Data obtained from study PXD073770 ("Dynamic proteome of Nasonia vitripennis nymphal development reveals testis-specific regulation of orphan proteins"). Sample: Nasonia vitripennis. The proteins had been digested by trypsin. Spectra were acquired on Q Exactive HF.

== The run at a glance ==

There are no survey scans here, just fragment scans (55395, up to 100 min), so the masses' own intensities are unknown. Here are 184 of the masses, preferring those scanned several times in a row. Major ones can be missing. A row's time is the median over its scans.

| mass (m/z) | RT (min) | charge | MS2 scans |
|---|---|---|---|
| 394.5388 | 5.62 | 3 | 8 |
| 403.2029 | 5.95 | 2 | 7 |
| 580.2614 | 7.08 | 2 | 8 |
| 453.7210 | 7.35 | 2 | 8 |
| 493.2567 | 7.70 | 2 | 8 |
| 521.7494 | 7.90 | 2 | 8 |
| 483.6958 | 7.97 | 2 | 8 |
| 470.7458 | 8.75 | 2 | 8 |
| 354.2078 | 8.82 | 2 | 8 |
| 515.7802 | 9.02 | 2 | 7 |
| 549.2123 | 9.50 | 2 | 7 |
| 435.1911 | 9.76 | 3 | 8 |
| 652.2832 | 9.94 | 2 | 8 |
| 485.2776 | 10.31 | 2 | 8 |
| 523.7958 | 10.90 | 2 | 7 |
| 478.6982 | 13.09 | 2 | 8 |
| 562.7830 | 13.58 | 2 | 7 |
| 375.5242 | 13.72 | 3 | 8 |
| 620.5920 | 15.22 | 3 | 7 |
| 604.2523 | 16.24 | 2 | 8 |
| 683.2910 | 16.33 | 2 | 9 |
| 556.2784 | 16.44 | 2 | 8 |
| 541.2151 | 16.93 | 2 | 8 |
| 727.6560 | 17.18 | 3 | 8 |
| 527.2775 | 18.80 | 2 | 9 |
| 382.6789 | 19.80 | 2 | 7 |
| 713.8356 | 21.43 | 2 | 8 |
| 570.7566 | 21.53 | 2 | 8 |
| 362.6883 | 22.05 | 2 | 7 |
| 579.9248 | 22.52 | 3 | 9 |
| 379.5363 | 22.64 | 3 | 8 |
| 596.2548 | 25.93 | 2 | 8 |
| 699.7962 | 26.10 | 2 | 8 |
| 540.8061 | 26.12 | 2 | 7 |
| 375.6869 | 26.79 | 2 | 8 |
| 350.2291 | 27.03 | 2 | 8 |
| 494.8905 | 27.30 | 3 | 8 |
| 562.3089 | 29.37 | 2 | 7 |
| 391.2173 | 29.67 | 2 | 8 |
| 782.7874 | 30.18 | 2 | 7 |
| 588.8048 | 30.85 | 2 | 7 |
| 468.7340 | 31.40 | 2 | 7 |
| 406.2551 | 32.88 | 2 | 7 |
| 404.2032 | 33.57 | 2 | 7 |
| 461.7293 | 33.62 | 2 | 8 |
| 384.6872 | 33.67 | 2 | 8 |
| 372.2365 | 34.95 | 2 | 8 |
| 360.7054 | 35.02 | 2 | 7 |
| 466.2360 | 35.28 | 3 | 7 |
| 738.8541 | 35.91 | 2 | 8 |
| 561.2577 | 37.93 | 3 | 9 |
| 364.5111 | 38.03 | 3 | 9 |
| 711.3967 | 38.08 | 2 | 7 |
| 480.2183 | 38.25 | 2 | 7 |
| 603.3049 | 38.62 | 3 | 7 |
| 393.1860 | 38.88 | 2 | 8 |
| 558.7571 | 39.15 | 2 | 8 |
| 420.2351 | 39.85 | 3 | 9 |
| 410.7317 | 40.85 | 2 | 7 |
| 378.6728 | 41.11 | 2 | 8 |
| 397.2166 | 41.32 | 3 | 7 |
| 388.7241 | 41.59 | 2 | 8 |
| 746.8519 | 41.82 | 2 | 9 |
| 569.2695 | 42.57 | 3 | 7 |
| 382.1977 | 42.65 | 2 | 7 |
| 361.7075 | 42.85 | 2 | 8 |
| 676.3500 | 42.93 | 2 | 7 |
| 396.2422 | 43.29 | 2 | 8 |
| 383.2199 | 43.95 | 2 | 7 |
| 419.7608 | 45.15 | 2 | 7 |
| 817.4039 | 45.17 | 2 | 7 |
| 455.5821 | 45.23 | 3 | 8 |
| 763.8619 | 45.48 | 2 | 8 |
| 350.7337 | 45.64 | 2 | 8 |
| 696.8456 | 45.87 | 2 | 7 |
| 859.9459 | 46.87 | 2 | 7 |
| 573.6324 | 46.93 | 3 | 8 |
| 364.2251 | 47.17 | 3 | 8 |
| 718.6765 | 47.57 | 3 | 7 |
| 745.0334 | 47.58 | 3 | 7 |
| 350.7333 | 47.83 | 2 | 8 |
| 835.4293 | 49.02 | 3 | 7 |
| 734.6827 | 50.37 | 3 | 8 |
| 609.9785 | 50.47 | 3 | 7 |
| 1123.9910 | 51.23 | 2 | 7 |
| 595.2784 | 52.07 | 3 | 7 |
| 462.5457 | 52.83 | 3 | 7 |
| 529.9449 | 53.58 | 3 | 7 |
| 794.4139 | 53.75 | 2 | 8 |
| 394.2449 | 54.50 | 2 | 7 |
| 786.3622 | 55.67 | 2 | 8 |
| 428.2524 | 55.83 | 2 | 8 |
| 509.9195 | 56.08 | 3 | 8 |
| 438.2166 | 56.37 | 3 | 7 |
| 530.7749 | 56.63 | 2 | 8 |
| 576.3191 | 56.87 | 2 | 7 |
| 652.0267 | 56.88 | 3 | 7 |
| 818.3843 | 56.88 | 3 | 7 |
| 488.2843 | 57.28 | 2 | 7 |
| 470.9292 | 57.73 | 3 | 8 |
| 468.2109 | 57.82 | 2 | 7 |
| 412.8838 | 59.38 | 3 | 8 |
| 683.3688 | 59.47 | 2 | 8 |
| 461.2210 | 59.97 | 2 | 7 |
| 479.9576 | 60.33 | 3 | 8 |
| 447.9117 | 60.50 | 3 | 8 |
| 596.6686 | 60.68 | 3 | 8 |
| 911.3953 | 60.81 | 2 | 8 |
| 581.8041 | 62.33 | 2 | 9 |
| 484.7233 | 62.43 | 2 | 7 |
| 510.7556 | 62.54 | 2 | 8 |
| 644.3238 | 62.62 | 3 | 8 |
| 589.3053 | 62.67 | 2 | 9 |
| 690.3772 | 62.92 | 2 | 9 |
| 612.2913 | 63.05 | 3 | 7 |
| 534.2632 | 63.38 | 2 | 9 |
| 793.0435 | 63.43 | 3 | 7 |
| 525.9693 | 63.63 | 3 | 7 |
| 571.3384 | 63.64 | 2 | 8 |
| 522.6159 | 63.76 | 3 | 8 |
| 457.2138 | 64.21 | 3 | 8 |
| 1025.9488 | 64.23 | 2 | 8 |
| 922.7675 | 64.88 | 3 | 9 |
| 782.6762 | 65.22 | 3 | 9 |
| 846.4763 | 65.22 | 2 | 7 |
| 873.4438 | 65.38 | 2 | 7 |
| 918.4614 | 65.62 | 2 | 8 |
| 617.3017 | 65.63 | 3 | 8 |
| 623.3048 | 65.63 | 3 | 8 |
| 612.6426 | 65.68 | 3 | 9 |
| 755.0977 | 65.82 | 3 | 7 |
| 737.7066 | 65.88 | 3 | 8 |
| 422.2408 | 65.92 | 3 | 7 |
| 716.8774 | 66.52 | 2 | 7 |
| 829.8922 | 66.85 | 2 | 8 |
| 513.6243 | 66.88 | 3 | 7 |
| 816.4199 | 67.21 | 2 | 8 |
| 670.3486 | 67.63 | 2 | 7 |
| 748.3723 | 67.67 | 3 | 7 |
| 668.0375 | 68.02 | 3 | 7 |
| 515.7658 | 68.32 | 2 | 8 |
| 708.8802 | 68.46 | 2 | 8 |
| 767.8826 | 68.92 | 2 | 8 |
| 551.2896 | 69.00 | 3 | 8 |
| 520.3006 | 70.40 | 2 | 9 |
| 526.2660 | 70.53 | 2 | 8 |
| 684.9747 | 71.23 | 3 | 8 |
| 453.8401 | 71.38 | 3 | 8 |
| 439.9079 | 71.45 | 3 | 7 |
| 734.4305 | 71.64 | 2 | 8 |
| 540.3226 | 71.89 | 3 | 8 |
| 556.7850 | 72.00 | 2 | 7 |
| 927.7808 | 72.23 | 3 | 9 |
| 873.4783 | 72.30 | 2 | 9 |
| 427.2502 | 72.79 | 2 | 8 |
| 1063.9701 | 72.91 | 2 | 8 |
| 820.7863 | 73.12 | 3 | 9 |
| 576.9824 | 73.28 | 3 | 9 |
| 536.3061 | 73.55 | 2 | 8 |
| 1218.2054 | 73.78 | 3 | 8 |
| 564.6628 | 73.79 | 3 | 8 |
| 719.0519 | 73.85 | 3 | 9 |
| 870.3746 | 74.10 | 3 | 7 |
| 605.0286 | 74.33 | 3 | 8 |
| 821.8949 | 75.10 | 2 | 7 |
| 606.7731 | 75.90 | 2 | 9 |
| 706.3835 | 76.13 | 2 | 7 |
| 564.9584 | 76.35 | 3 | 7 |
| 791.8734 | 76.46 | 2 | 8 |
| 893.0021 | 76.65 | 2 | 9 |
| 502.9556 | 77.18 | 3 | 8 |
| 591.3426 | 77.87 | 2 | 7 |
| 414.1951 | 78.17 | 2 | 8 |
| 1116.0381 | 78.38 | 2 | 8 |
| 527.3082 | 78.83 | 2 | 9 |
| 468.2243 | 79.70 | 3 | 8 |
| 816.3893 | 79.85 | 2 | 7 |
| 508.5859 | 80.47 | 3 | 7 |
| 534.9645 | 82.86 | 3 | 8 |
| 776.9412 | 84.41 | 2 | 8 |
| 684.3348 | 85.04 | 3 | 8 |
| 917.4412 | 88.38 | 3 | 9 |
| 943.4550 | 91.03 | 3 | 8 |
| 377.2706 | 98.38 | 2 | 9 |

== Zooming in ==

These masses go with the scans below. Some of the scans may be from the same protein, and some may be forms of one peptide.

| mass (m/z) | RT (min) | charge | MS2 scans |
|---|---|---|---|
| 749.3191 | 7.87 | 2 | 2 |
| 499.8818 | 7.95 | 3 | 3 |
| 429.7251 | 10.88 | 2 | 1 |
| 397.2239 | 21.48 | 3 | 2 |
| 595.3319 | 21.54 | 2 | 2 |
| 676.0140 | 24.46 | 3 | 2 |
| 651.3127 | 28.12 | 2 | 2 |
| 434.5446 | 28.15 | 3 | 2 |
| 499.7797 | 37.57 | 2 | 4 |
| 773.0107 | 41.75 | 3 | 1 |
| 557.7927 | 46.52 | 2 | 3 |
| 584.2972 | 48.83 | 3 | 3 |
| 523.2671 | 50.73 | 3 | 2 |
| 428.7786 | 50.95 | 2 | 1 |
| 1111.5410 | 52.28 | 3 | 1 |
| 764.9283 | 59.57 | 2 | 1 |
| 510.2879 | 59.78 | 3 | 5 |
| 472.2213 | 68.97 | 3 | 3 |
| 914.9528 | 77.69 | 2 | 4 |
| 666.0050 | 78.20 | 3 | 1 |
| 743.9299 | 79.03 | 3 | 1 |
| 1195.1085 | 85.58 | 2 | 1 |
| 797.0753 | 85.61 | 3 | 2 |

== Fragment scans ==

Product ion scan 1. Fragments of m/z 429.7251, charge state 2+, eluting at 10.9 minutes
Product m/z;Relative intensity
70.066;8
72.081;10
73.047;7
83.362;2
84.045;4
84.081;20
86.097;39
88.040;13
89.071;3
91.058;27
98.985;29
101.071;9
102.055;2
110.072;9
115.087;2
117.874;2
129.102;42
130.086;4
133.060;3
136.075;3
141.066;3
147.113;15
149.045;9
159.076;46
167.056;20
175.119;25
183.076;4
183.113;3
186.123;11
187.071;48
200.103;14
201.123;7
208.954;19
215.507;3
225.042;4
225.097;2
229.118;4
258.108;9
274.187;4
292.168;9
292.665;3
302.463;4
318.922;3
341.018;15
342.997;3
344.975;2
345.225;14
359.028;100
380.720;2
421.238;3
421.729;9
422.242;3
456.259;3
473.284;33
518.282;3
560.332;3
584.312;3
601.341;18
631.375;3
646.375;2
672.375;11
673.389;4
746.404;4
Peaks accounted for: 175.12 -> y1+; 274.19 -> y2+; 345.23 -> y3+; 473.28 -> y4+; 601.34 -> y5+; 672.38 -> y6+; 187.07 -> b2+; 258.11 -> b3+; 456.26 -> y4-NH3+; 584.31 -> y5-NH3+; 292.67 -> y5-NH3++; 88.04 -> a1+; 159.08 -> a2+; 72.08 -> V immonium; 84.05 -> Q-NH3 immonium; 101.07 -> Q immonium
Matches:
1) DAAQQAVR (confidence 0.99)
From: RRM domain-containing protein (A0A7M7QTA2)

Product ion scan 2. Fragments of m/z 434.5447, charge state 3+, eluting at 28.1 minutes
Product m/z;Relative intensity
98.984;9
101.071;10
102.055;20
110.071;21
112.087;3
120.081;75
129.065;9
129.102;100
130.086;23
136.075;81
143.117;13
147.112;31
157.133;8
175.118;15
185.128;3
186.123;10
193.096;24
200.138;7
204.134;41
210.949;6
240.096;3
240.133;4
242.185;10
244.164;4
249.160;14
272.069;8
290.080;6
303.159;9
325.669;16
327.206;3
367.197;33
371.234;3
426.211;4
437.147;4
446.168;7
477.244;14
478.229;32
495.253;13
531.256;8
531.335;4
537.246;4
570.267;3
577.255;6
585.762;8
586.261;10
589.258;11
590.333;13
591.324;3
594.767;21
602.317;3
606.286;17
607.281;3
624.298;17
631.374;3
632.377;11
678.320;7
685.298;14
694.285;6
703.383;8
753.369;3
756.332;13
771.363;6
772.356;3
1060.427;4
Peaks accounted for: 147.11 -> y1+; 204.13 -> y2+; 367.20 -> y3+; 495.25 -> y4+; 624.30 -> y5+; 771.36 -> y6+; 1060.43 -> y8+; 594.77 -> y9++; 242.19 -> b2+; 371.23 -> b3+; 531.26 -> b4+; 678.32 -> b5+; 129.10 -> y1-H2O+; 130.09 -> y1-NH3+; 186.12 -> y2-H2O+; 477.24 -> y4-H2O+; 478.23 -> y4-NH3+; 606.29 -> y5-H2O+; 607.28 -> y5-NH3+; 585.76 -> y9-H2O++; 586.26 -> y9-NH3++; 272.07 -> internal-EC[+57.0215]-H2O; 290.08 -> internal-EC[+57.0215]; 437.15 -> internal-EC[+57.0215]F; 101.07 -> Q immonium; 102.06 -> E immonium; 120.08 -> F immonium; 136.08 -> Y immonium
Matches:
1) LKEC[+57.0215]FEQYGK (confidence 0.99)
From: RRM domain-containing protein (A0A7M7QTA2)

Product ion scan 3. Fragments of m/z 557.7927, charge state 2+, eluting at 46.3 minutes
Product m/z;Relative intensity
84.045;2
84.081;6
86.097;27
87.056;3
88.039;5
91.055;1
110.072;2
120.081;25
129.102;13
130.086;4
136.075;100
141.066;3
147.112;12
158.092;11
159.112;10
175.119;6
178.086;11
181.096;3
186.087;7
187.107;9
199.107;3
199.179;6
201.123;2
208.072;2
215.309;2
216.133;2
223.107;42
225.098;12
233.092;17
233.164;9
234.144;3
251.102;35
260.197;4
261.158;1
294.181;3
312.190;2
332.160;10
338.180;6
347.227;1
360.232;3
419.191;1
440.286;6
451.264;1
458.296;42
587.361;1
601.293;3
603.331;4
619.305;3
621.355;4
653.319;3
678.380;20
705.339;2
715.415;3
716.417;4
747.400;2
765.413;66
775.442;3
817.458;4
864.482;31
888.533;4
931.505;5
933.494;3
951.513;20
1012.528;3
Peaks accounted for: 147.11 -> y1+; 260.20 -> y2+; 458.30 -> y4+; 621.36 -> y5+; 678.38 -> y6+; 765.41 -> y7+; 864.48 -> y8+; 951.51 -> y9+; 251.10 -> b2+; 129.10 -> y1-H2O+; 130.09 -> y1-NH3+; 440.29 -> y4-H2O+; 747.40 -> y7-H2O+; 933.49 -> y9-H2O+; 233.09 -> b2-H2O+; 332.16 -> b3-H2O+; 419.19 -> b4-H2O+; 223.11 -> a2+; 159.11 -> internal-SV-CO; 181.10 -> internal-PT-H2O; 187.11 -> internal-SV; 199.11 -> internal-PT; 294.18 -> internal-PTL-H2O; 312.19 -> internal-PTL; 84.08 -> K-NH3 immonium; 86.10 -> L/I immonium; 136.08 -> Y immonium
Matches:
1) YSVSGYPTLK (confidence 0.99)
From: Protein disulfide-isomerase (A0A7M7G183)

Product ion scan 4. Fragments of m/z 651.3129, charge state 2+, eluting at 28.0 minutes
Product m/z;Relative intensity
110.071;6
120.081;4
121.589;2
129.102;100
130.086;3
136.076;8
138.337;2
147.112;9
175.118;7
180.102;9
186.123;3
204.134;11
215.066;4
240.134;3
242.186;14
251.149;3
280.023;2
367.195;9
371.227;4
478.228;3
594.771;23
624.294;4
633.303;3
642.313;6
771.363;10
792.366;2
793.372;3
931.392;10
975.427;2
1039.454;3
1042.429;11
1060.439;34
Same neutral mass as scan 2, in a different charge state and at about the same time. The peaks in common include scan 2's b3+, y1+, y2+, y3+, y5+, y6+, y8+ and y9++.
Peaks accounted for: 147.11 -> y1+; 204.13 -> y2+; 367.20 -> y3+; 624.29 -> y5+; 771.36 -> y6+; 931.39 -> y7+; 1060.44 -> y8+; 594.77 -> y9++; 242.19 -> b2+; 371.23 -> b3+; 129.10 -> y1-H2O+; 130.09 -> y1-NH3+; 186.12 -> y2-H2O+; 478.23 -> y4-NH3+; 1042.43 -> y8-H2O+; 642.31 -> precursor-H2O++; 120.08 -> F immonium; 136.08 -> Y immonium
Matches:
1) LKEC[+57.0215]FEQYGK (confidence 0.99)
From: RRM domain-containing protein (A0A7M7QTA2)

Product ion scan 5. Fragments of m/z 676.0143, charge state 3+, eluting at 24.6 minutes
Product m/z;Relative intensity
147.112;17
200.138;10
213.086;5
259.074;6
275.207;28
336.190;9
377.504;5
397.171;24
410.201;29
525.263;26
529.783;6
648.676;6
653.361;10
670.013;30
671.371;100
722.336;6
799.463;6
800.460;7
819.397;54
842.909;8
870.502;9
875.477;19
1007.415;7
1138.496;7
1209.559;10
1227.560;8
Peaks accounted for: 147.11 -> y1+; 275.21 -> y2+; 671.37 -> y6+; 336.19 -> y6++; 799.46 -> y7+; 870.50 -> y8+; 875.48 -> y17++; 1227.56 -> b12+; 653.36 -> y6-H2O+; 213.09 -> b2-CH4SO+; 259.07 -> b2-H2O+; 1209.56 -> b12-H2O+; 670.01 -> precursor-H2O+++; 200.14 -> internal-AK; 397.17 -> internal-PPSD; 525.26 -> internal-PPSDK
Matches:
1) EM[+15.9949]GGSHIEVSLAKPPSDKK (confidence 0.90)
From: RRM domain-containing protein (A0A7M7QTA2)

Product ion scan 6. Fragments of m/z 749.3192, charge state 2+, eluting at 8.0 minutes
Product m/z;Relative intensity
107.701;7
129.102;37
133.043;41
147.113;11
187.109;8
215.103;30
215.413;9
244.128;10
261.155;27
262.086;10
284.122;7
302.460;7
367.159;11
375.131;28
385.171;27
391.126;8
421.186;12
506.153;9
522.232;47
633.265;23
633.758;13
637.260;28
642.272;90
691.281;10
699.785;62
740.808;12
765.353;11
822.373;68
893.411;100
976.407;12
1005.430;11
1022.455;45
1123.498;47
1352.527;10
Peaks accounted for: 147.11 -> y1+; 261.16 -> y2+; 421.19 -> y3+; 522.23 -> y4+; 637.26 -> y5+; 765.35 -> y6+; 822.37 -> y7+; 893.41 -> y8+; 1022.46 -> y9+; 1123.50 -> y10+; 642.27 -> y11++; 699.79 -> y12++; 215.10 -> b2+; 375.13 -> b3+; 976.41 -> b9+; 129.10 -> y1-H2O+; 244.13 -> y2-NH3+; 1005.43 -> y9-NH3+; 633.27 -> y11-H2O++; 633.76 -> y11-NH3++; 187.11 -> a2+; 740.81 -> precursor-NH3++; 262.09 -> internal-C[+57.0215]T; 391.13 -> internal-C[+57.0215]TE; 506.15 -> internal-DC[+57.0215]TE; 133.04 -> C(cam) immonium
Matches:
1) VDC[+57.0215]TEAGKDTC[+57.0215]NK (confidence 0.99)
From: Protein disulfide-isomerase (A0A7M7G183)

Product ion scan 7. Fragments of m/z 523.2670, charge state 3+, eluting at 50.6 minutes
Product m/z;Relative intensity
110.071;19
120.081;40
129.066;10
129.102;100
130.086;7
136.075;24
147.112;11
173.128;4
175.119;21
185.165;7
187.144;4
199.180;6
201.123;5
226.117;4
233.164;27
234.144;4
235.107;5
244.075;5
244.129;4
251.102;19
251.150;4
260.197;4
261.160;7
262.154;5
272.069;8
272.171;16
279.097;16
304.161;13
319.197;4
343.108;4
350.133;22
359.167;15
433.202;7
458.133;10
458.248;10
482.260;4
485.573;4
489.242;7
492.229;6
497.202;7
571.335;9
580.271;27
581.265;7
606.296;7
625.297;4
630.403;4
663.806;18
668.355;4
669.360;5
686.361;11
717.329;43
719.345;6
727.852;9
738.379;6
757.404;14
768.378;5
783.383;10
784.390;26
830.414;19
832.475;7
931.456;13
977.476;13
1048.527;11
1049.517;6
Peaks accounted for: 175.12 -> y1+; 304.16 -> y2+; 433.20 -> y3+; 580.27 -> y4+; 717.33 -> y5+; 359.17 -> y5++; 830.41 -> y6+; 977.48 -> y7+; 489.24 -> y7++; 1048.53 -> y8+; 606.30 -> y9++; 663.81 -> y10++; 727.85 -> y11++; 485.57 -> y11+++; 738.38 -> b6+; 719.35 -> y11-NH3++; 350.13 -> internal-DYA; 497.20 -> internal-DYAF; 110.07 -> H immonium; 120.08 -> F immonium; 136.08 -> Y immonium
Matches:
1) IKDYAFIHFEER (confidence 0.99)
From: RRM domain-containing protein (A0A7M7QTA2)
Probably co-isolated: LFDSVYTAK/2 at m/z 522.27, with 147.11 -> y1+; 261.16 -> b2+; 319.20 -> y3+; 482.26 -> y4+; 668.36 -> y6+; 783.38 -> y7+

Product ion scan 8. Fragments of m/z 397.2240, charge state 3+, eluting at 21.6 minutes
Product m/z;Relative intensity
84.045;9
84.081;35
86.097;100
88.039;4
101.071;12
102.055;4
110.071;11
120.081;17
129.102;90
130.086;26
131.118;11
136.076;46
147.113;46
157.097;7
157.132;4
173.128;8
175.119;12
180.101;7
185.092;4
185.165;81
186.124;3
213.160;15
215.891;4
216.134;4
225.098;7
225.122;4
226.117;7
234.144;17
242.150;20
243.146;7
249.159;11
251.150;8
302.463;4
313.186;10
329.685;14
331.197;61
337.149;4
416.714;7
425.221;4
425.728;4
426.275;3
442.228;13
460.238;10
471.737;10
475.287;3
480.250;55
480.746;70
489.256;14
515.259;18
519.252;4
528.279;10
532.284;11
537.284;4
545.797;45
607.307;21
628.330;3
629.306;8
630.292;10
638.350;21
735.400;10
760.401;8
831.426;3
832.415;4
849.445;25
Peaks accounted for: 147.11 -> y1+; 234.14 -> y2+; 331.20 -> y3+; 460.24 -> y4+; 607.31 -> y5+; 735.40 -> y6+; 849.45 -> y7+; 489.26 -> y8++; 545.80 -> y9++; 213.16 -> b2+; 129.10 -> y1-H2O+; 130.09 -> y1-NH3+; 216.13 -> y2-H2O+; 313.19 -> y3-H2O+; 157.10 -> y3-H2O++; 442.23 -> y4-H2O+; 831.43 -> y7-H2O+; 832.42 -> y7-NH3+; 416.71 -> y7-NH3++; 480.25 -> y8-H2O++; 480.75 -> y8-NH3++; 537.28 -> y9-NH3++; 185.17 -> a2+; 185.09 -> internal-PS; 242.15 -> internal-LQ; 243.15 -> internal-NK; 519.25 -> internal-NKFE; 84.05 -> E-H2O immonium; 84.08 -> K-NH3 immonium; 86.10 -> L/I immonium; 101.07 -> Q immonium; 102.06 -> E immonium; 120.08 -> F immonium
Matches:
1) VLQNKFEPSK (confidence 0.99)
From: Protein disulfide-isomerase (A0A7M7G183)

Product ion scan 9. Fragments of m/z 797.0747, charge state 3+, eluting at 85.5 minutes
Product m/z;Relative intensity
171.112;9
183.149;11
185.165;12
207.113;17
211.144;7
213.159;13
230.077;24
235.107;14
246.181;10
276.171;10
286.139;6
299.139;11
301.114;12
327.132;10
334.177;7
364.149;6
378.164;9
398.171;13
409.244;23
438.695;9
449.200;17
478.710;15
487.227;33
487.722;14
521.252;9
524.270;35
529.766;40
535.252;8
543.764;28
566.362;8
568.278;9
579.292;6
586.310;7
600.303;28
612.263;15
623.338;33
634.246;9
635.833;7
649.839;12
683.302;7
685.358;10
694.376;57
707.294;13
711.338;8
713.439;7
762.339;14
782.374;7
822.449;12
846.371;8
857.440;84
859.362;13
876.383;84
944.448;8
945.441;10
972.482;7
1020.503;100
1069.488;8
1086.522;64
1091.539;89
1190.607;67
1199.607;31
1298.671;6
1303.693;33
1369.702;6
Peaks accounted for: 246.18 -> y2+; 409.24 -> y3+; 524.27 -> y4+; 623.34 -> y5+; 694.38 -> y6+; 857.44 -> y7+; 1020.50 -> y8+; 1091.54 -> y9+; 1190.61 -> y10+; 1303.69 -> y11+; 230.08 -> b2+; 301.11 -> b3+; 634.25 -> b6+; 762.34 -> b7+; 876.38 -> b8+; 438.70 -> b8++; 487.23 -> b9++; 1086.52 -> b10+; 543.76 -> b10++; 1199.61 -> b11+; 600.30 -> b11++; 1298.67 -> b12+; 649.84 -> b12++; 1369.70 -> b13+; 685.36 -> b13++; 859.36 -> b8-NH3+; 478.71 -> b9-NH3++; 1069.49 -> b10-NH3+; 535.25 -> b10-NH3++; 171.11 -> internal-VA; 183.15 -> internal-PL-CO; 185.17 -> internal-IV-CO; 207.11 -> internal-AY-CO; 211.14 -> internal-PL; 213.16 -> internal-IV; 235.11 -> internal-AY; 276.17 -> internal-FK; 286.14 -> internal-AVD; 299.14 -> internal-YY-CO; 327.13 -> internal-YY; 334.18 -> internal-VAY; 378.16 -> internal-VDY; 398.17 -> internal-AYY; 449.20 -> internal-YAVD
Matches:
1) DNAGEFKNPLIVAYYAVDYVK (confidence 0.99)
From: Protein disulfide-isomerase (A0A7M7G183)

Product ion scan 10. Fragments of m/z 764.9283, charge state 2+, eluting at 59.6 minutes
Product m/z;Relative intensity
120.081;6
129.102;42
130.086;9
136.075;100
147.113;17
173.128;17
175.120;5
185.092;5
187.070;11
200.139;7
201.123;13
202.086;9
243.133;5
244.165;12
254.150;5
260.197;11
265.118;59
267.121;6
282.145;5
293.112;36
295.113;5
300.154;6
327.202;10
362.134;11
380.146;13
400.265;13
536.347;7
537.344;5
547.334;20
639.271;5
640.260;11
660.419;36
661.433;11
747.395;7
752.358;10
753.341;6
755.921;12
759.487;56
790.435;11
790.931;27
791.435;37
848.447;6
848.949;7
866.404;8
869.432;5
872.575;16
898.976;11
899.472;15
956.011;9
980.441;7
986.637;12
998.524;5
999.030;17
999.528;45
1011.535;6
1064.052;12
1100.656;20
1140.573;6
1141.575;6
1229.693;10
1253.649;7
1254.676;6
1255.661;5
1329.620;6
Peaks accounted for: 147.11 -> y1+; 244.17 -> y2+; 400.27 -> y3+; 547.33 -> y4+; 660.42 -> y5+; 759.49 -> y6+; 872.58 -> y7+; 1100.66 -> y9+; 1229.69 -> y10+; 187.07 -> b2+; 300.15 -> b3+; 869.43 -> b8+; 129.10 -> y1-H2O+; 130.09 -> y1-NH3+; 282.15 -> b3-H2O+; 639.27 -> b6-H2O+; 640.26 -> b6-NH3+; 752.36 -> b7-H2O+; 753.34 -> b7-NH3+; 755.92 -> precursor-H2O++; 327.20 -> internal-NIV; 120.08 -> F immonium
Matches:
1) EGLENNIVIFRPK (confidence 0.99)
From: Protein disulfide-isomerase (A0A7M7G183)

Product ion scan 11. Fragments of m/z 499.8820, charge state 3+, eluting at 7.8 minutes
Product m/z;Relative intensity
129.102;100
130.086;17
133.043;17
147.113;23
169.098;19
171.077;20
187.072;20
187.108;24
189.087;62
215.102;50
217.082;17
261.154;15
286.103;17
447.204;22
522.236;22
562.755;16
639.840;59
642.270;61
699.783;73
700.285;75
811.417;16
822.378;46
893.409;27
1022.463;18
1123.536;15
The same neutral mass as scan 6, in a different charge state and at about the same time. Recurring here: that scan's y1+, y2+, y4+, y7+, y8+, y9+, y11++ and y12++.
Peaks accounted for: 147.11 -> y1+; 261.15 -> y2+; 522.24 -> y4+; 822.38 -> y7+; 893.41 -> y8+; 447.20 -> y8++; 1022.46 -> y9+; 642.27 -> y11++; 699.78 -> y12++; 215.10 -> b2+; 129.10 -> y1-H2O+; 130.09 -> y1-NH3+; 187.11 -> a2+; 189.09 -> internal-DT-CO; 217.08 -> internal-DT; 133.04 -> C(cam) immonium; 700.29 -> y12++ 13C
Matches:
1) VDC[+57.0215]TEAGKDTC[+57.0215]NK (confidence 0.99)
From: Protein disulfide-isomerase (A0A7M7G183)

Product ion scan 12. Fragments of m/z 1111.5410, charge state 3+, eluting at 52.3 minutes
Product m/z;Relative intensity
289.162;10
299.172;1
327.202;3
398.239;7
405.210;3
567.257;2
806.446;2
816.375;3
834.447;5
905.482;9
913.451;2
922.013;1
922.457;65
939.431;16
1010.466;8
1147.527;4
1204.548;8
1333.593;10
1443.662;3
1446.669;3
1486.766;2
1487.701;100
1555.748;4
Peaks accounted for: -
Matches: no confident match

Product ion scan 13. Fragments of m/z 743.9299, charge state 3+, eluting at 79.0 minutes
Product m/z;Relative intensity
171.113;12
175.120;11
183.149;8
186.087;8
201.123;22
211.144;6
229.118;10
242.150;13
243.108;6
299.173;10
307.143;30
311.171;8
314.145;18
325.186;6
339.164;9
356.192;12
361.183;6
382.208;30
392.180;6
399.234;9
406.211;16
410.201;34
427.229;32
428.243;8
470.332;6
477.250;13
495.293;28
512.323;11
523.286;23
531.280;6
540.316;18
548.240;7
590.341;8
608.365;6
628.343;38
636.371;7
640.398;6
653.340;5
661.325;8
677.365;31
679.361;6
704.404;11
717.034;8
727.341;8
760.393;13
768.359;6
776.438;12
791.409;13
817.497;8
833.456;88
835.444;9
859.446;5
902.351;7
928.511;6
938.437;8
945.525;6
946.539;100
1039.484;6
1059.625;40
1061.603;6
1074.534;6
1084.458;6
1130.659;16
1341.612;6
Peaks accounted for: -
Matches: no confident match
Part of the spectrum fits: LGANAILGVSLAVC[+57.0215]K/2 at m/z 743.43, with 171.11 -> b2+; 242.15 -> b3+; 307.14 -> y2+; 356.19 -> b4+; 406.21 -> y3+; 427.23 -> b5+; 477.25 -> y4+; 540.32 -> b6+; 677.37 -> y6+; 776.44 -> y7+; 833.46 -> y8+; 946.54 -> y9+; 1059.63 -> y10+; 1130.66 -> y11+

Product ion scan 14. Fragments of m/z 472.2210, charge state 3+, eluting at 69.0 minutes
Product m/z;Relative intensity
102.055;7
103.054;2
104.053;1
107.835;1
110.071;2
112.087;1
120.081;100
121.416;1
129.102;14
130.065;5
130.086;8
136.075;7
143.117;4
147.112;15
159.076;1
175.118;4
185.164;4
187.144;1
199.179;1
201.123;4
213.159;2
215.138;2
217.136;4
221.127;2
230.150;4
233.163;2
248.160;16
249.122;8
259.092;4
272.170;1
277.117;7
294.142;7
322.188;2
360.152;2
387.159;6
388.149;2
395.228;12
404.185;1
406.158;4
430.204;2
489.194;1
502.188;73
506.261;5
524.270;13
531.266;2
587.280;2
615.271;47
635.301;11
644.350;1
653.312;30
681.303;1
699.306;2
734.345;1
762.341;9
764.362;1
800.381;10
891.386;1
Peaks accounted for: 147.11 -> y1+; 248.16 -> y2+; 395.23 -> y3+; 524.27 -> y4+; 653.31 -> y5+; 800.38 -> y6+; 387.16 -> b3+; 502.19 -> b4+; 615.27 -> b5+; 762.34 -> b6+; 891.39 -> b7+; 129.10 -> y1-H2O+; 130.09 -> y1-NH3+; 230.15 -> y2-H2O+; 506.26 -> y4-H2O+; 635.30 -> y5-H2O+; 587.28 -> a5+; 734.35 -> a6+; 221.13 -> internal-FT-CO; 249.12 -> internal-FT; 259.09 -> internal-EE; 277.12 -> internal-FE; 388.15 -> internal-FEE-H2O; 406.16 -> internal-FEE; 102.06 -> E immonium; 112.09 -> R-NH3 immonium; 120.08 -> F immonium
Matches:
1) DRDDLFEEFTK (confidence 0.99)
From: RRM domain-containing protein (A0A7M7QTA2)

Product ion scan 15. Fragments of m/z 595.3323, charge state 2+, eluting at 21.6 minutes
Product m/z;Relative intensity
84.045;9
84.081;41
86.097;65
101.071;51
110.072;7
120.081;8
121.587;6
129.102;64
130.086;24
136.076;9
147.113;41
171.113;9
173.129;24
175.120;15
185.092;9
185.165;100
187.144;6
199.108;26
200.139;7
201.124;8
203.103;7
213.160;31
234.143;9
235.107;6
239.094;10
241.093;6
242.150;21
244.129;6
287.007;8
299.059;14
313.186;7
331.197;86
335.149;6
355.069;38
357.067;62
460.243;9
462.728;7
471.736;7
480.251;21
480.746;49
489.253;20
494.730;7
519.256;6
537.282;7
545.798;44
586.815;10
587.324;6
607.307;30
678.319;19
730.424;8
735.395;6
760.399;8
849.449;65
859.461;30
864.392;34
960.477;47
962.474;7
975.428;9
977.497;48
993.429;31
Same neutral mass as scan 8, at another charge and at about the same time. Recurring here: that scan's y2+, y3+, y4+, y5+, y6+, y7+, y8++ and y9++.
Peaks accounted for: 147.11 -> y1+; 234.14 -> y2+; 331.20 -> y3+; 460.24 -> y4+; 607.31 -> y5+; 735.40 -> y6+; 849.45 -> y7+; 977.50 -> y8+; 489.25 -> y8++; 545.80 -> y9++; 213.16 -> b2+; 730.42 -> b6+; 859.46 -> b7+; 129.10 -> y1-H2O+; 130.09 -> y1-NH3+; 313.19 -> y3-H2O+; 960.48 -> y8-NH3+; 480.25 -> y8-H2O++; 480.75 -> y8-NH3++; 537.28 -> y9-NH3++; 185.17 -> a2+; 586.82 -> precursor-NH3++; 185.09 -> internal-PS; 242.15 -> internal-LQ; 519.26 -> internal-NKFE; 84.05 -> E-H2O immonium; 84.08 -> K-NH3 immonium; 86.10 -> L/I immonium; 101.07 -> Q immonium; 120.08 -> F immonium
Matches:
1) VLQNKFEPSK (confidence 0.99)
From: Protein disulfide-isomerase (A0A7M7G183)

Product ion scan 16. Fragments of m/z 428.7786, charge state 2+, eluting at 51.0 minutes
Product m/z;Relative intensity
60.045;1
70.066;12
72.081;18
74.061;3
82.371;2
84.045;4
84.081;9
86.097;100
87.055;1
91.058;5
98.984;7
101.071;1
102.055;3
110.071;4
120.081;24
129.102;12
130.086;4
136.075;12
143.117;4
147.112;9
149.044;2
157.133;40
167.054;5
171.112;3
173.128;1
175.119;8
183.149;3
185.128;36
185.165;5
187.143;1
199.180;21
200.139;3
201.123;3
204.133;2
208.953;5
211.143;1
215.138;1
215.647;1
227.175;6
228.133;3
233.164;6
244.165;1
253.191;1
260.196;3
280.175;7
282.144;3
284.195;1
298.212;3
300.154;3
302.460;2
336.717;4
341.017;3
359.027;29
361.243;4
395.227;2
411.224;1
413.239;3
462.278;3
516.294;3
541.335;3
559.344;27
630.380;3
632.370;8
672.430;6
Peaks accounted for: 147.11 -> y1+; 260.20 -> y2+; 361.24 -> y3+; 559.34 -> y5+; 280.18 -> y5++; 672.43 -> y6+; 336.72 -> y6++; 185.13 -> b2+; 298.21 -> b3+; 129.10 -> y1-H2O+; 130.09 -> y1-NH3+; 541.34 -> y5-H2O+; 157.13 -> a2+; 183.15 -> internal-LP-CO; 187.14 -> internal-TL-CO; 199.18 -> internal-LL-CO; 211.14 -> internal-LP; 215.14 -> internal-TL; 227.18 -> internal-LL; 282.14 -> internal-PTT-H2O; 300.15 -> internal-PTT; 413.24 -> internal-LPTT; 70.07 -> P immonium; 74.06 -> T immonium; 84.08 -> K-NH3 immonium; 86.10 -> L/I immonium
Matches:
1) ALLPTTLK (confidence 0.95)
From: Signal recognition particle subunit SRP68 (100123460, A0A7M7GC05)

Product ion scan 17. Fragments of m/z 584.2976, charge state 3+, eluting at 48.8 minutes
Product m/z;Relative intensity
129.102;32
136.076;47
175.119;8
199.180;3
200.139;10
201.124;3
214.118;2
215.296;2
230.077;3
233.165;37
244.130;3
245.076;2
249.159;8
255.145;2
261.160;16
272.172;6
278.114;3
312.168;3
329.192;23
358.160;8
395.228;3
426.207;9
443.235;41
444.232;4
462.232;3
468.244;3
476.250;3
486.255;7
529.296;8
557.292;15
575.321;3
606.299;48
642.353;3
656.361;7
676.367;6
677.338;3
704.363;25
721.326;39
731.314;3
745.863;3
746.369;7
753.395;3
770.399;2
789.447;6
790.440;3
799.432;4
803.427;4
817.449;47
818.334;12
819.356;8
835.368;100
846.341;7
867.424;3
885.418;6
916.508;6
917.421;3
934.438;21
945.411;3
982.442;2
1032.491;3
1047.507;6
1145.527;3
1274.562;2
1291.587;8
Peaks accounted for: 175.12 -> y1+; 272.17 -> y2+; 329.19 -> y3+; 443.24 -> y4+; 606.30 -> y5+; 721.33 -> y6+; 835.37 -> y7+; 934.44 -> y8+; 1291.59 -> y11+; 745.86 -> y13++; 261.16 -> b2+; 575.32 -> b5+; 704.36 -> b6+; 817.45 -> b7+; 916.51 -> b8+; 255.15 -> y2-NH3+; 312.17 -> y3-NH3+; 426.21 -> y4-NH3+; 818.33 -> y7-NH3+; 917.42 -> y8-NH3+; 1274.56 -> y11-NH3+; 799.43 -> b7-H2O+; 233.17 -> a2+; 676.37 -> a6+; 789.45 -> a7+; 200.14 -> internal-AK; 214.12 -> internal-VN; 230.08 -> internal-ND; 244.13 -> internal-KD; 245.08 -> internal-DE; 278.11 -> internal-YN; 358.16 -> internal-DEL; 462.23 -> internal-FAKD; 486.26 -> internal-KDEL; 136.08 -> Y immonium
Matches:
1) IFAKDELVNDYNGPR (confidence 0.99)
From: Protein disulfide-isomerase (A0A7M7G183)

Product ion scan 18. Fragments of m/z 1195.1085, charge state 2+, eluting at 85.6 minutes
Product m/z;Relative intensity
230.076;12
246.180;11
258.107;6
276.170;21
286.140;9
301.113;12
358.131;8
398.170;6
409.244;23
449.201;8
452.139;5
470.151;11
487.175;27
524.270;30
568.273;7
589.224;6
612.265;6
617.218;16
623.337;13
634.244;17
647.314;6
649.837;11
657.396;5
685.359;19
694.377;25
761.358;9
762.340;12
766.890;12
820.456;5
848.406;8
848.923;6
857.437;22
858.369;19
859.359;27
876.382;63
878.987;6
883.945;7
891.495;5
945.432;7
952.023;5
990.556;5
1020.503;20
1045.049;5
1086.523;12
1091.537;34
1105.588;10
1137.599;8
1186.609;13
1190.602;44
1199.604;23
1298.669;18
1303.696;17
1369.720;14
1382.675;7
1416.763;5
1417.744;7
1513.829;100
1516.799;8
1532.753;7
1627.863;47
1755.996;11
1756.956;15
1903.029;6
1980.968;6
The same neutral mass as scan 9, at another charge and at about the same time. The peaks in common include that scan's y4+, y5+, y6+, y7+, y8+, y9+, y10+ and y11+.
Peaks accounted for: 246.18 -> y2+; 409.24 -> y3+; 524.27 -> y4+; 623.34 -> y5+; 694.38 -> y6+; 857.44 -> y7+; 1020.50 -> y8+; 1091.54 -> y9+; 1190.60 -> y10+; 1303.70 -> y11+; 1416.76 -> y12+; 1513.83 -> y13+; 1627.86 -> y14+; 1903.03 -> y16+; 952.02 -> y16++; 1045.05 -> y18++; 1137.60 -> y20++; 230.08 -> b2+; 301.11 -> b3+; 358.13 -> b4+; 487.18 -> b5+; 634.24 -> b6+; 762.34 -> b7+; 876.38 -> b8+; 1086.52 -> b10+; 1199.60 -> b11+; 1298.67 -> b12+; 649.84 -> b12++; 1369.72 -> b13+; 685.36 -> b13++; 1532.75 -> b14+; 766.89 -> b14++; 848.41 -> b15++; 883.95 -> b16++; 1980.97 -> b18+; 470.15 -> b5-NH3+; 617.22 -> b6-NH3+; 858.37 -> b8-H2O+; 859.36 -> b8-NH3+; 1186.61 -> precursor-NH3++; 258.11 -> internal-AGE; 276.17 -> internal-FK; 286.14 -> internal-AVD; 398.17 -> internal-AYY; 449.20 -> internal-YAVD; 657.40 -> internal-PLIVAY
Matches:
1) DNAGEFKNPLIVAYYAVDYVK (confidence 0.99)
From: Protein disulfide-isomerase (A0A7M7G183)

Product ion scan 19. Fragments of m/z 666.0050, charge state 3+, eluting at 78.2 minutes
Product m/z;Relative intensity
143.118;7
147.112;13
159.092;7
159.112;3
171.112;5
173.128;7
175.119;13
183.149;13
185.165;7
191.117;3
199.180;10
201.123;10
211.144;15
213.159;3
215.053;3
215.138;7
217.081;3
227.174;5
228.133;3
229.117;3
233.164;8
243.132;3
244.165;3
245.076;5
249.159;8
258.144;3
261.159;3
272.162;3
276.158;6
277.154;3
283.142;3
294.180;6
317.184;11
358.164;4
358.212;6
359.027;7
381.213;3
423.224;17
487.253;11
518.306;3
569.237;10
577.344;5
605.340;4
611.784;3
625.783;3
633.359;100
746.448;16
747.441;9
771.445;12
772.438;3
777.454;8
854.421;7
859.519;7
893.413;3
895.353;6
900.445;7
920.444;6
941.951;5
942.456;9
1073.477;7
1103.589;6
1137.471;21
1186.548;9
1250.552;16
Peaks accounted for: 147.11 -> y1+; 276.16 -> y2+; 423.22 -> y3+; 633.36 -> y5+; 317.18 -> y5++; 746.45 -> y6+; 859.52 -> y7+; 1103.59 -> y9+; 941.95 -> y15++; 211.14 -> b2+; 893.41 -> b7+; 1137.47 -> b9+; 569.24 -> b9++; 1250.55 -> b10+; 625.78 -> b10++; 258.14 -> y2-H2O+; 518.31 -> y4-H2O+; 1073.48 -> b9-CH4SO+; 183.15 -> a2+; 199.18 -> internal-LI-CO; 215.14 -> internal-EL-CO; 217.08 -> internal-ED-CO; 227.17 -> internal-LI; 233.16 -> internal-LF-CO; 243.13 -> internal-EL; 245.08 -> internal-ED; 261.16 -> internal-LF; 358.21 -> internal-PLF; 487.25 -> internal-PLFE; 942.46 -> y15++ 13C
Matches:
1) IPKDM[+15.9949]YEDELIPLFEK (confidence 0.99)
From: RRM domain-containing protein (A0A7M7QTA2)

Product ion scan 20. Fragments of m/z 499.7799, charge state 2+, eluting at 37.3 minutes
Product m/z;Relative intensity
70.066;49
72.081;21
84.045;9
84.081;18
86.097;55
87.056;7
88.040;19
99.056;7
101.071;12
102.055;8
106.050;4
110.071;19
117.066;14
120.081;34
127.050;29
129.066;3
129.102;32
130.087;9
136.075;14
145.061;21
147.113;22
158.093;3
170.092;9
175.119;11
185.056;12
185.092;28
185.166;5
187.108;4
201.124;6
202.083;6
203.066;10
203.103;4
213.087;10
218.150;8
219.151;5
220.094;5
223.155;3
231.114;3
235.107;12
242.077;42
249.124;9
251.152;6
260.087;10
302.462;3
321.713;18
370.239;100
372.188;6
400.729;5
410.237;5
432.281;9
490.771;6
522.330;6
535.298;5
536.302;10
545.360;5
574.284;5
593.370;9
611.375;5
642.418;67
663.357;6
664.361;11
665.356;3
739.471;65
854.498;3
Peaks accounted for: 147.11 -> y1+; 218.15 -> y2+; 432.28 -> y4+; 545.36 -> y5+; 642.42 -> y6+; 321.71 -> y6++; 739.47 -> y7+; 370.24 -> y7++; 854.50 -> y8+; 145.06 -> b2+; 260.09 -> b3+; 129.10 -> y1-H2O+; 130.09 -> y1-NH3+; 201.12 -> y2-NH3+; 127.05 -> b2-H2O+; 242.08 -> b3-H2O+; 117.07 -> a2+; 490.77 -> precursor-H2O++; 185.06 -> internal-SD-H2O; 185.09 -> internal-DP-CO; 203.07 -> internal-SD; 213.09 -> internal-DP; 522.33 -> internal-PPITL; 70.07 -> P immonium; 84.08 -> K-NH3 immonium; 86.10 -> L/I immonium; 88.04 -> D immonium
Matches:
1) GSDPPITLAK (confidence 0.99)
From: Protein disulfide-isomerase (A0A7M7G183)

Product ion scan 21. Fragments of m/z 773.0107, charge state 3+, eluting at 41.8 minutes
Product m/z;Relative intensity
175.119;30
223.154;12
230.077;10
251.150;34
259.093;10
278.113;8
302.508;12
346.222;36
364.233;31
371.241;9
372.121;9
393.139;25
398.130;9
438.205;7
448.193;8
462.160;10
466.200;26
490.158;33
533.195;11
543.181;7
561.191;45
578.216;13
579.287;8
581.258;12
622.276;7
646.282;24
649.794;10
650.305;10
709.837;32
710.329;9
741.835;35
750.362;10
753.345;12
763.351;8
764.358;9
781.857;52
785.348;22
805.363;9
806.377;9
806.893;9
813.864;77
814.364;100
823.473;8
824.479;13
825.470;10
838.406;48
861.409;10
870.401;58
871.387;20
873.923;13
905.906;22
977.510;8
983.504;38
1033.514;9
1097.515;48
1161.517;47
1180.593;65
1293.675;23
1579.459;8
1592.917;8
Peaks accounted for: 175.12 -> y1+; 371.24 -> y3+; 1161.52 -> y11+; 581.26 -> y11++; 649.79 -> y12++; 741.84 -> y14++; 785.35 -> y15++; 813.86 -> y16++; 870.40 -> y17++; 905.91 -> y18++; 278.11 -> b3+; 393.14 -> b4+; 578.22 -> b6+; 1097.52 -> y11-CH4SO+; 709.84 -> y14-CH4SO++; 781.86 -> y16-CH4SO++; 838.41 -> y17-CH4SO++; 861.41 -> y17-H2O++; 873.92 -> y18-CH4SO++; 490.16 -> b5-NH3+; 561.19 -> b6-NH3+; 814.36 -> y16++ 13C
Matches:
1) GGYDNALGSPSHPGM[+15.9949]M[+15.9949]GGPMPVR (confidence 0.45)
2) GGYDNALGSPSHPGMM[+15.9949]GGPM[+15.9949]PVR (confidence 0.25)
3) GGYDNALGSPSHPGM[+15.9949]MGGPM[+15.9949]PVR (confidence 0.25)
From: RRM domain-containing protein (A0A7M7QTA2)

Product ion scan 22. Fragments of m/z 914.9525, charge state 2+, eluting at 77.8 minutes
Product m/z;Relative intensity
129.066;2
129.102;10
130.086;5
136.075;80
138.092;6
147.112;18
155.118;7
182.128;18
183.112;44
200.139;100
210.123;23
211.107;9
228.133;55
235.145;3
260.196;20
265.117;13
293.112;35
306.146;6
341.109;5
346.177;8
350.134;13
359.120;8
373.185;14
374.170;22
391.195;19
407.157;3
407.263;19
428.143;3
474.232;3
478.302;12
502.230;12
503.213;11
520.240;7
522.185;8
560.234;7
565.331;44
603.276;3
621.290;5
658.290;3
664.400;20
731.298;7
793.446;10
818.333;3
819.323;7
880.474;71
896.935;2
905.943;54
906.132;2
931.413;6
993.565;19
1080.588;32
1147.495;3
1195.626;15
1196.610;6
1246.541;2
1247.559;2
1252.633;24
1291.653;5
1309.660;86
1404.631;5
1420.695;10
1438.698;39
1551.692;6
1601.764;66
Peaks accounted for: 147.11 -> y1+; 260.20 -> y2+; 407.26 -> y3+; 478.30 -> y4+; 565.33 -> y5+; 664.40 -> y6+; 793.45 -> y7+; 880.47 -> y8+; 993.57 -> y9+; 1080.59 -> y10+; 1195.63 -> y11+; 1252.63 -> y12+; 1309.66 -> y13+; 1438.70 -> y14+; 1601.76 -> y15+; 228.13 -> b2+; 391.20 -> b3+; 520.24 -> b4+; 129.10 -> y1-H2O+; 130.09 -> y1-NH3+; 1291.65 -> y13-H2O+; 1420.70 -> y14-H2O+; 210.12 -> b2-H2O+; 211.11 -> b2-NH3+; 373.19 -> b3-H2O+; 374.17 -> b3-NH3+; 502.23 -> b4-H2O+; 503.21 -> b4-NH3+; 560.23 -> b5-NH3+; 731.30 -> b7-H2O+; 818.33 -> b8-H2O+; 931.41 -> b9-H2O+; 1147.50 -> b11-H2O+; 1246.54 -> b12-H2O+; 1404.63 -> b14-H2O+; 1551.69 -> b15-H2O+; 200.14 -> a2+; 905.94 -> precursor-H2O++; 265.12 -> internal-YE-CO; 293.11 -> internal-YE; 306.15 -> internal-SAF; 350.13 -> internal-YEG; 359.12 -> internal-EGGD; 407.16 -> internal-YEGG; 136.08 -> Y immonium
Matches:
1) QVYEGGDSISEVSAFIK (confidence 0.99)
From: Protein disulfide-isomerase (A0A7M7G183)

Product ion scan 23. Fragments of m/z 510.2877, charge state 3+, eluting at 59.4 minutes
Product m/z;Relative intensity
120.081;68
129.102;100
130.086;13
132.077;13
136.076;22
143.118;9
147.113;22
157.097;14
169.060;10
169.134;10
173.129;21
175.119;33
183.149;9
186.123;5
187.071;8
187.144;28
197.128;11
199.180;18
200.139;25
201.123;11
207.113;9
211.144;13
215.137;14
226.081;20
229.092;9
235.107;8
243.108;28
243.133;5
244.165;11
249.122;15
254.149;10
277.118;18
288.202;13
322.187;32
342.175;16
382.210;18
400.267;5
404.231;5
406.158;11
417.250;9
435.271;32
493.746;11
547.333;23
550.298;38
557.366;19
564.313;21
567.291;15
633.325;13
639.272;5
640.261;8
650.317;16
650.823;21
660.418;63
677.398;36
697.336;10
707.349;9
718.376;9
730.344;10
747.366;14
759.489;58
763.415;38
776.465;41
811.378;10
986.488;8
Same neutral mass as scan 10, at another charge and at about the same time. Recurring here: that scan's b2+, y1+, y2+, y3+, y4+, y5+ and y6+.
Peaks accounted for: 147.11 -> y1+; 244.17 -> y2+; 400.27 -> y3+; 547.33 -> y4+; 660.42 -> y5+; 759.49 -> y6+; 187.07 -> b2+; 129.10 -> y1-H2O+; 130.09 -> y1-NH3+; 169.06 -> b2-H2O+; 639.27 -> b6-H2O+; 640.26 -> b6-NH3+; 342.18 -> internal-NNI; 120.08 -> F immonium
Matches:
1) EGLENNIVIFRPK (confidence 0.99)
From: Protein disulfide-isomerase (A0A7M7G183)
Probably co-isolated: AKFEELNM[+15.9949]DLFR/3 at m/z 510.25, with 175.12 -> y1+; 200.14 -> b2+; 322.19 -> y2+; 435.27 -> y3+; 550.30 -> y4+; 697.34 -> y5+; 718.38 -> b6+; 811.38 -> y6+

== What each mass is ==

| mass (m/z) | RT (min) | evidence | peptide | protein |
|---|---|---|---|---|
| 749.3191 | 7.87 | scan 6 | VDC[+57.0215]TEAGKDTC[+57.0215]NK | Protein disulfide-isomerase (A0A7M7G183) |
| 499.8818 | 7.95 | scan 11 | VDC[+57.0215]TEAGKDTC[+57.0215]NK | Protein disulfide-isomerase (A0A7M7G183) |
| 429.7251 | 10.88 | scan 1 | DAAQQAVR | RRM domain-containing protein (A0A7M7QTA2) |
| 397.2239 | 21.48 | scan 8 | VLQNKFEPSK | Protein disulfide-isomerase (A0A7M7G183) |
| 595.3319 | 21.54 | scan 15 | VLQNKFEPSK | Protein disulfide-isomerase (A0A7M7G183) |
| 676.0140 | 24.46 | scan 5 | EM[+15.9949]GGSHIEVSLAKPPSDKK | RRM domain-containing protein (A0A7M7QTA2) |
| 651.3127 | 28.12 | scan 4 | LKEC[+57.0215]FEQYGK | RRM domain-containing protein (A0A7M7QTA2) |
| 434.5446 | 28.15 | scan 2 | LKEC[+57.0215]FEQYGK | RRM domain-containing protein (A0A7M7QTA2) |
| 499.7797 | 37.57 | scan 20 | GSDPPITLAK | Protein disulfide-isomerase (A0A7M7G183) |
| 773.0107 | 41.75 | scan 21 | GGYDNALGSPSHPGM[+15.9949]M[+15.9949]GGPMPVR (site uncertain) | RRM domain-containing protein (A0A7M7QTA2) |
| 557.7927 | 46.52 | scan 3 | YSVSGYPTLK | Protein disulfide-isomerase (A0A7M7G183) |
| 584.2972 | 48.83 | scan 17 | IFAKDELVNDYNGPR | Protein disulfide-isomerase (A0A7M7G183) |
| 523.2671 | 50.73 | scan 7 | IKDYAFIHFEER | RRM domain-containing protein (A0A7M7QTA2) |
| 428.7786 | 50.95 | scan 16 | ALLPTTLK | Signal recognition particle subunit SRP68 (A0A7M7GC05) |
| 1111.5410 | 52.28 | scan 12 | not assigned | - |
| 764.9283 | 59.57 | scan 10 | EGLENNIVIFRPK | Protein disulfide-isomerase (A0A7M7G183) |
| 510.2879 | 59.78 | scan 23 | EGLENNIVIFRPK | Protein disulfide-isomerase (A0A7M7G183) |
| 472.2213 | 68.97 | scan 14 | DRDDLFEEFTK | RRM domain-containing protein (A0A7M7QTA2) |
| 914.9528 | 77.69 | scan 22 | QVYEGGDSISEVSAFIK | Protein disulfide-isomerase (A0A7M7G183) |
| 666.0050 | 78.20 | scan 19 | IPKDM[+15.9949]YEDELIPLFEK | RRM domain-containing protein (A0A7M7QTA2) |
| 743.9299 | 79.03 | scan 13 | not assigned | - |
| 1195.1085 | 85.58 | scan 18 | DNAGEFKNPLIVAYYAVDYVK | Protein disulfide-isomerase (A0A7M7G183) |
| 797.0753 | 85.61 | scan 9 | DNAGEFKNPLIVAYYAVDYVK | Protein disulfide-isomerase (A0A7M7G183) |

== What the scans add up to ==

- Scans 1, 2, 4, 5, 7, 14, 19 and 21: 7 peptides of RRM domain-containing protein (A0A7M7QTA2). These scans cover residues 245-260, 290-297, 331-341, 430-439, 446-457, 471-489 and 513-535 of its 652 residues.
- Scans 3, 6, 8, 9, 10, 11, 15, 17, 18, 20, 22 and 23: 8 peptides of Protein disulfide-isomerase (A0A7M7G183). These scans cover residues 72-119, 196-235 and 248-268 of its 498 residues.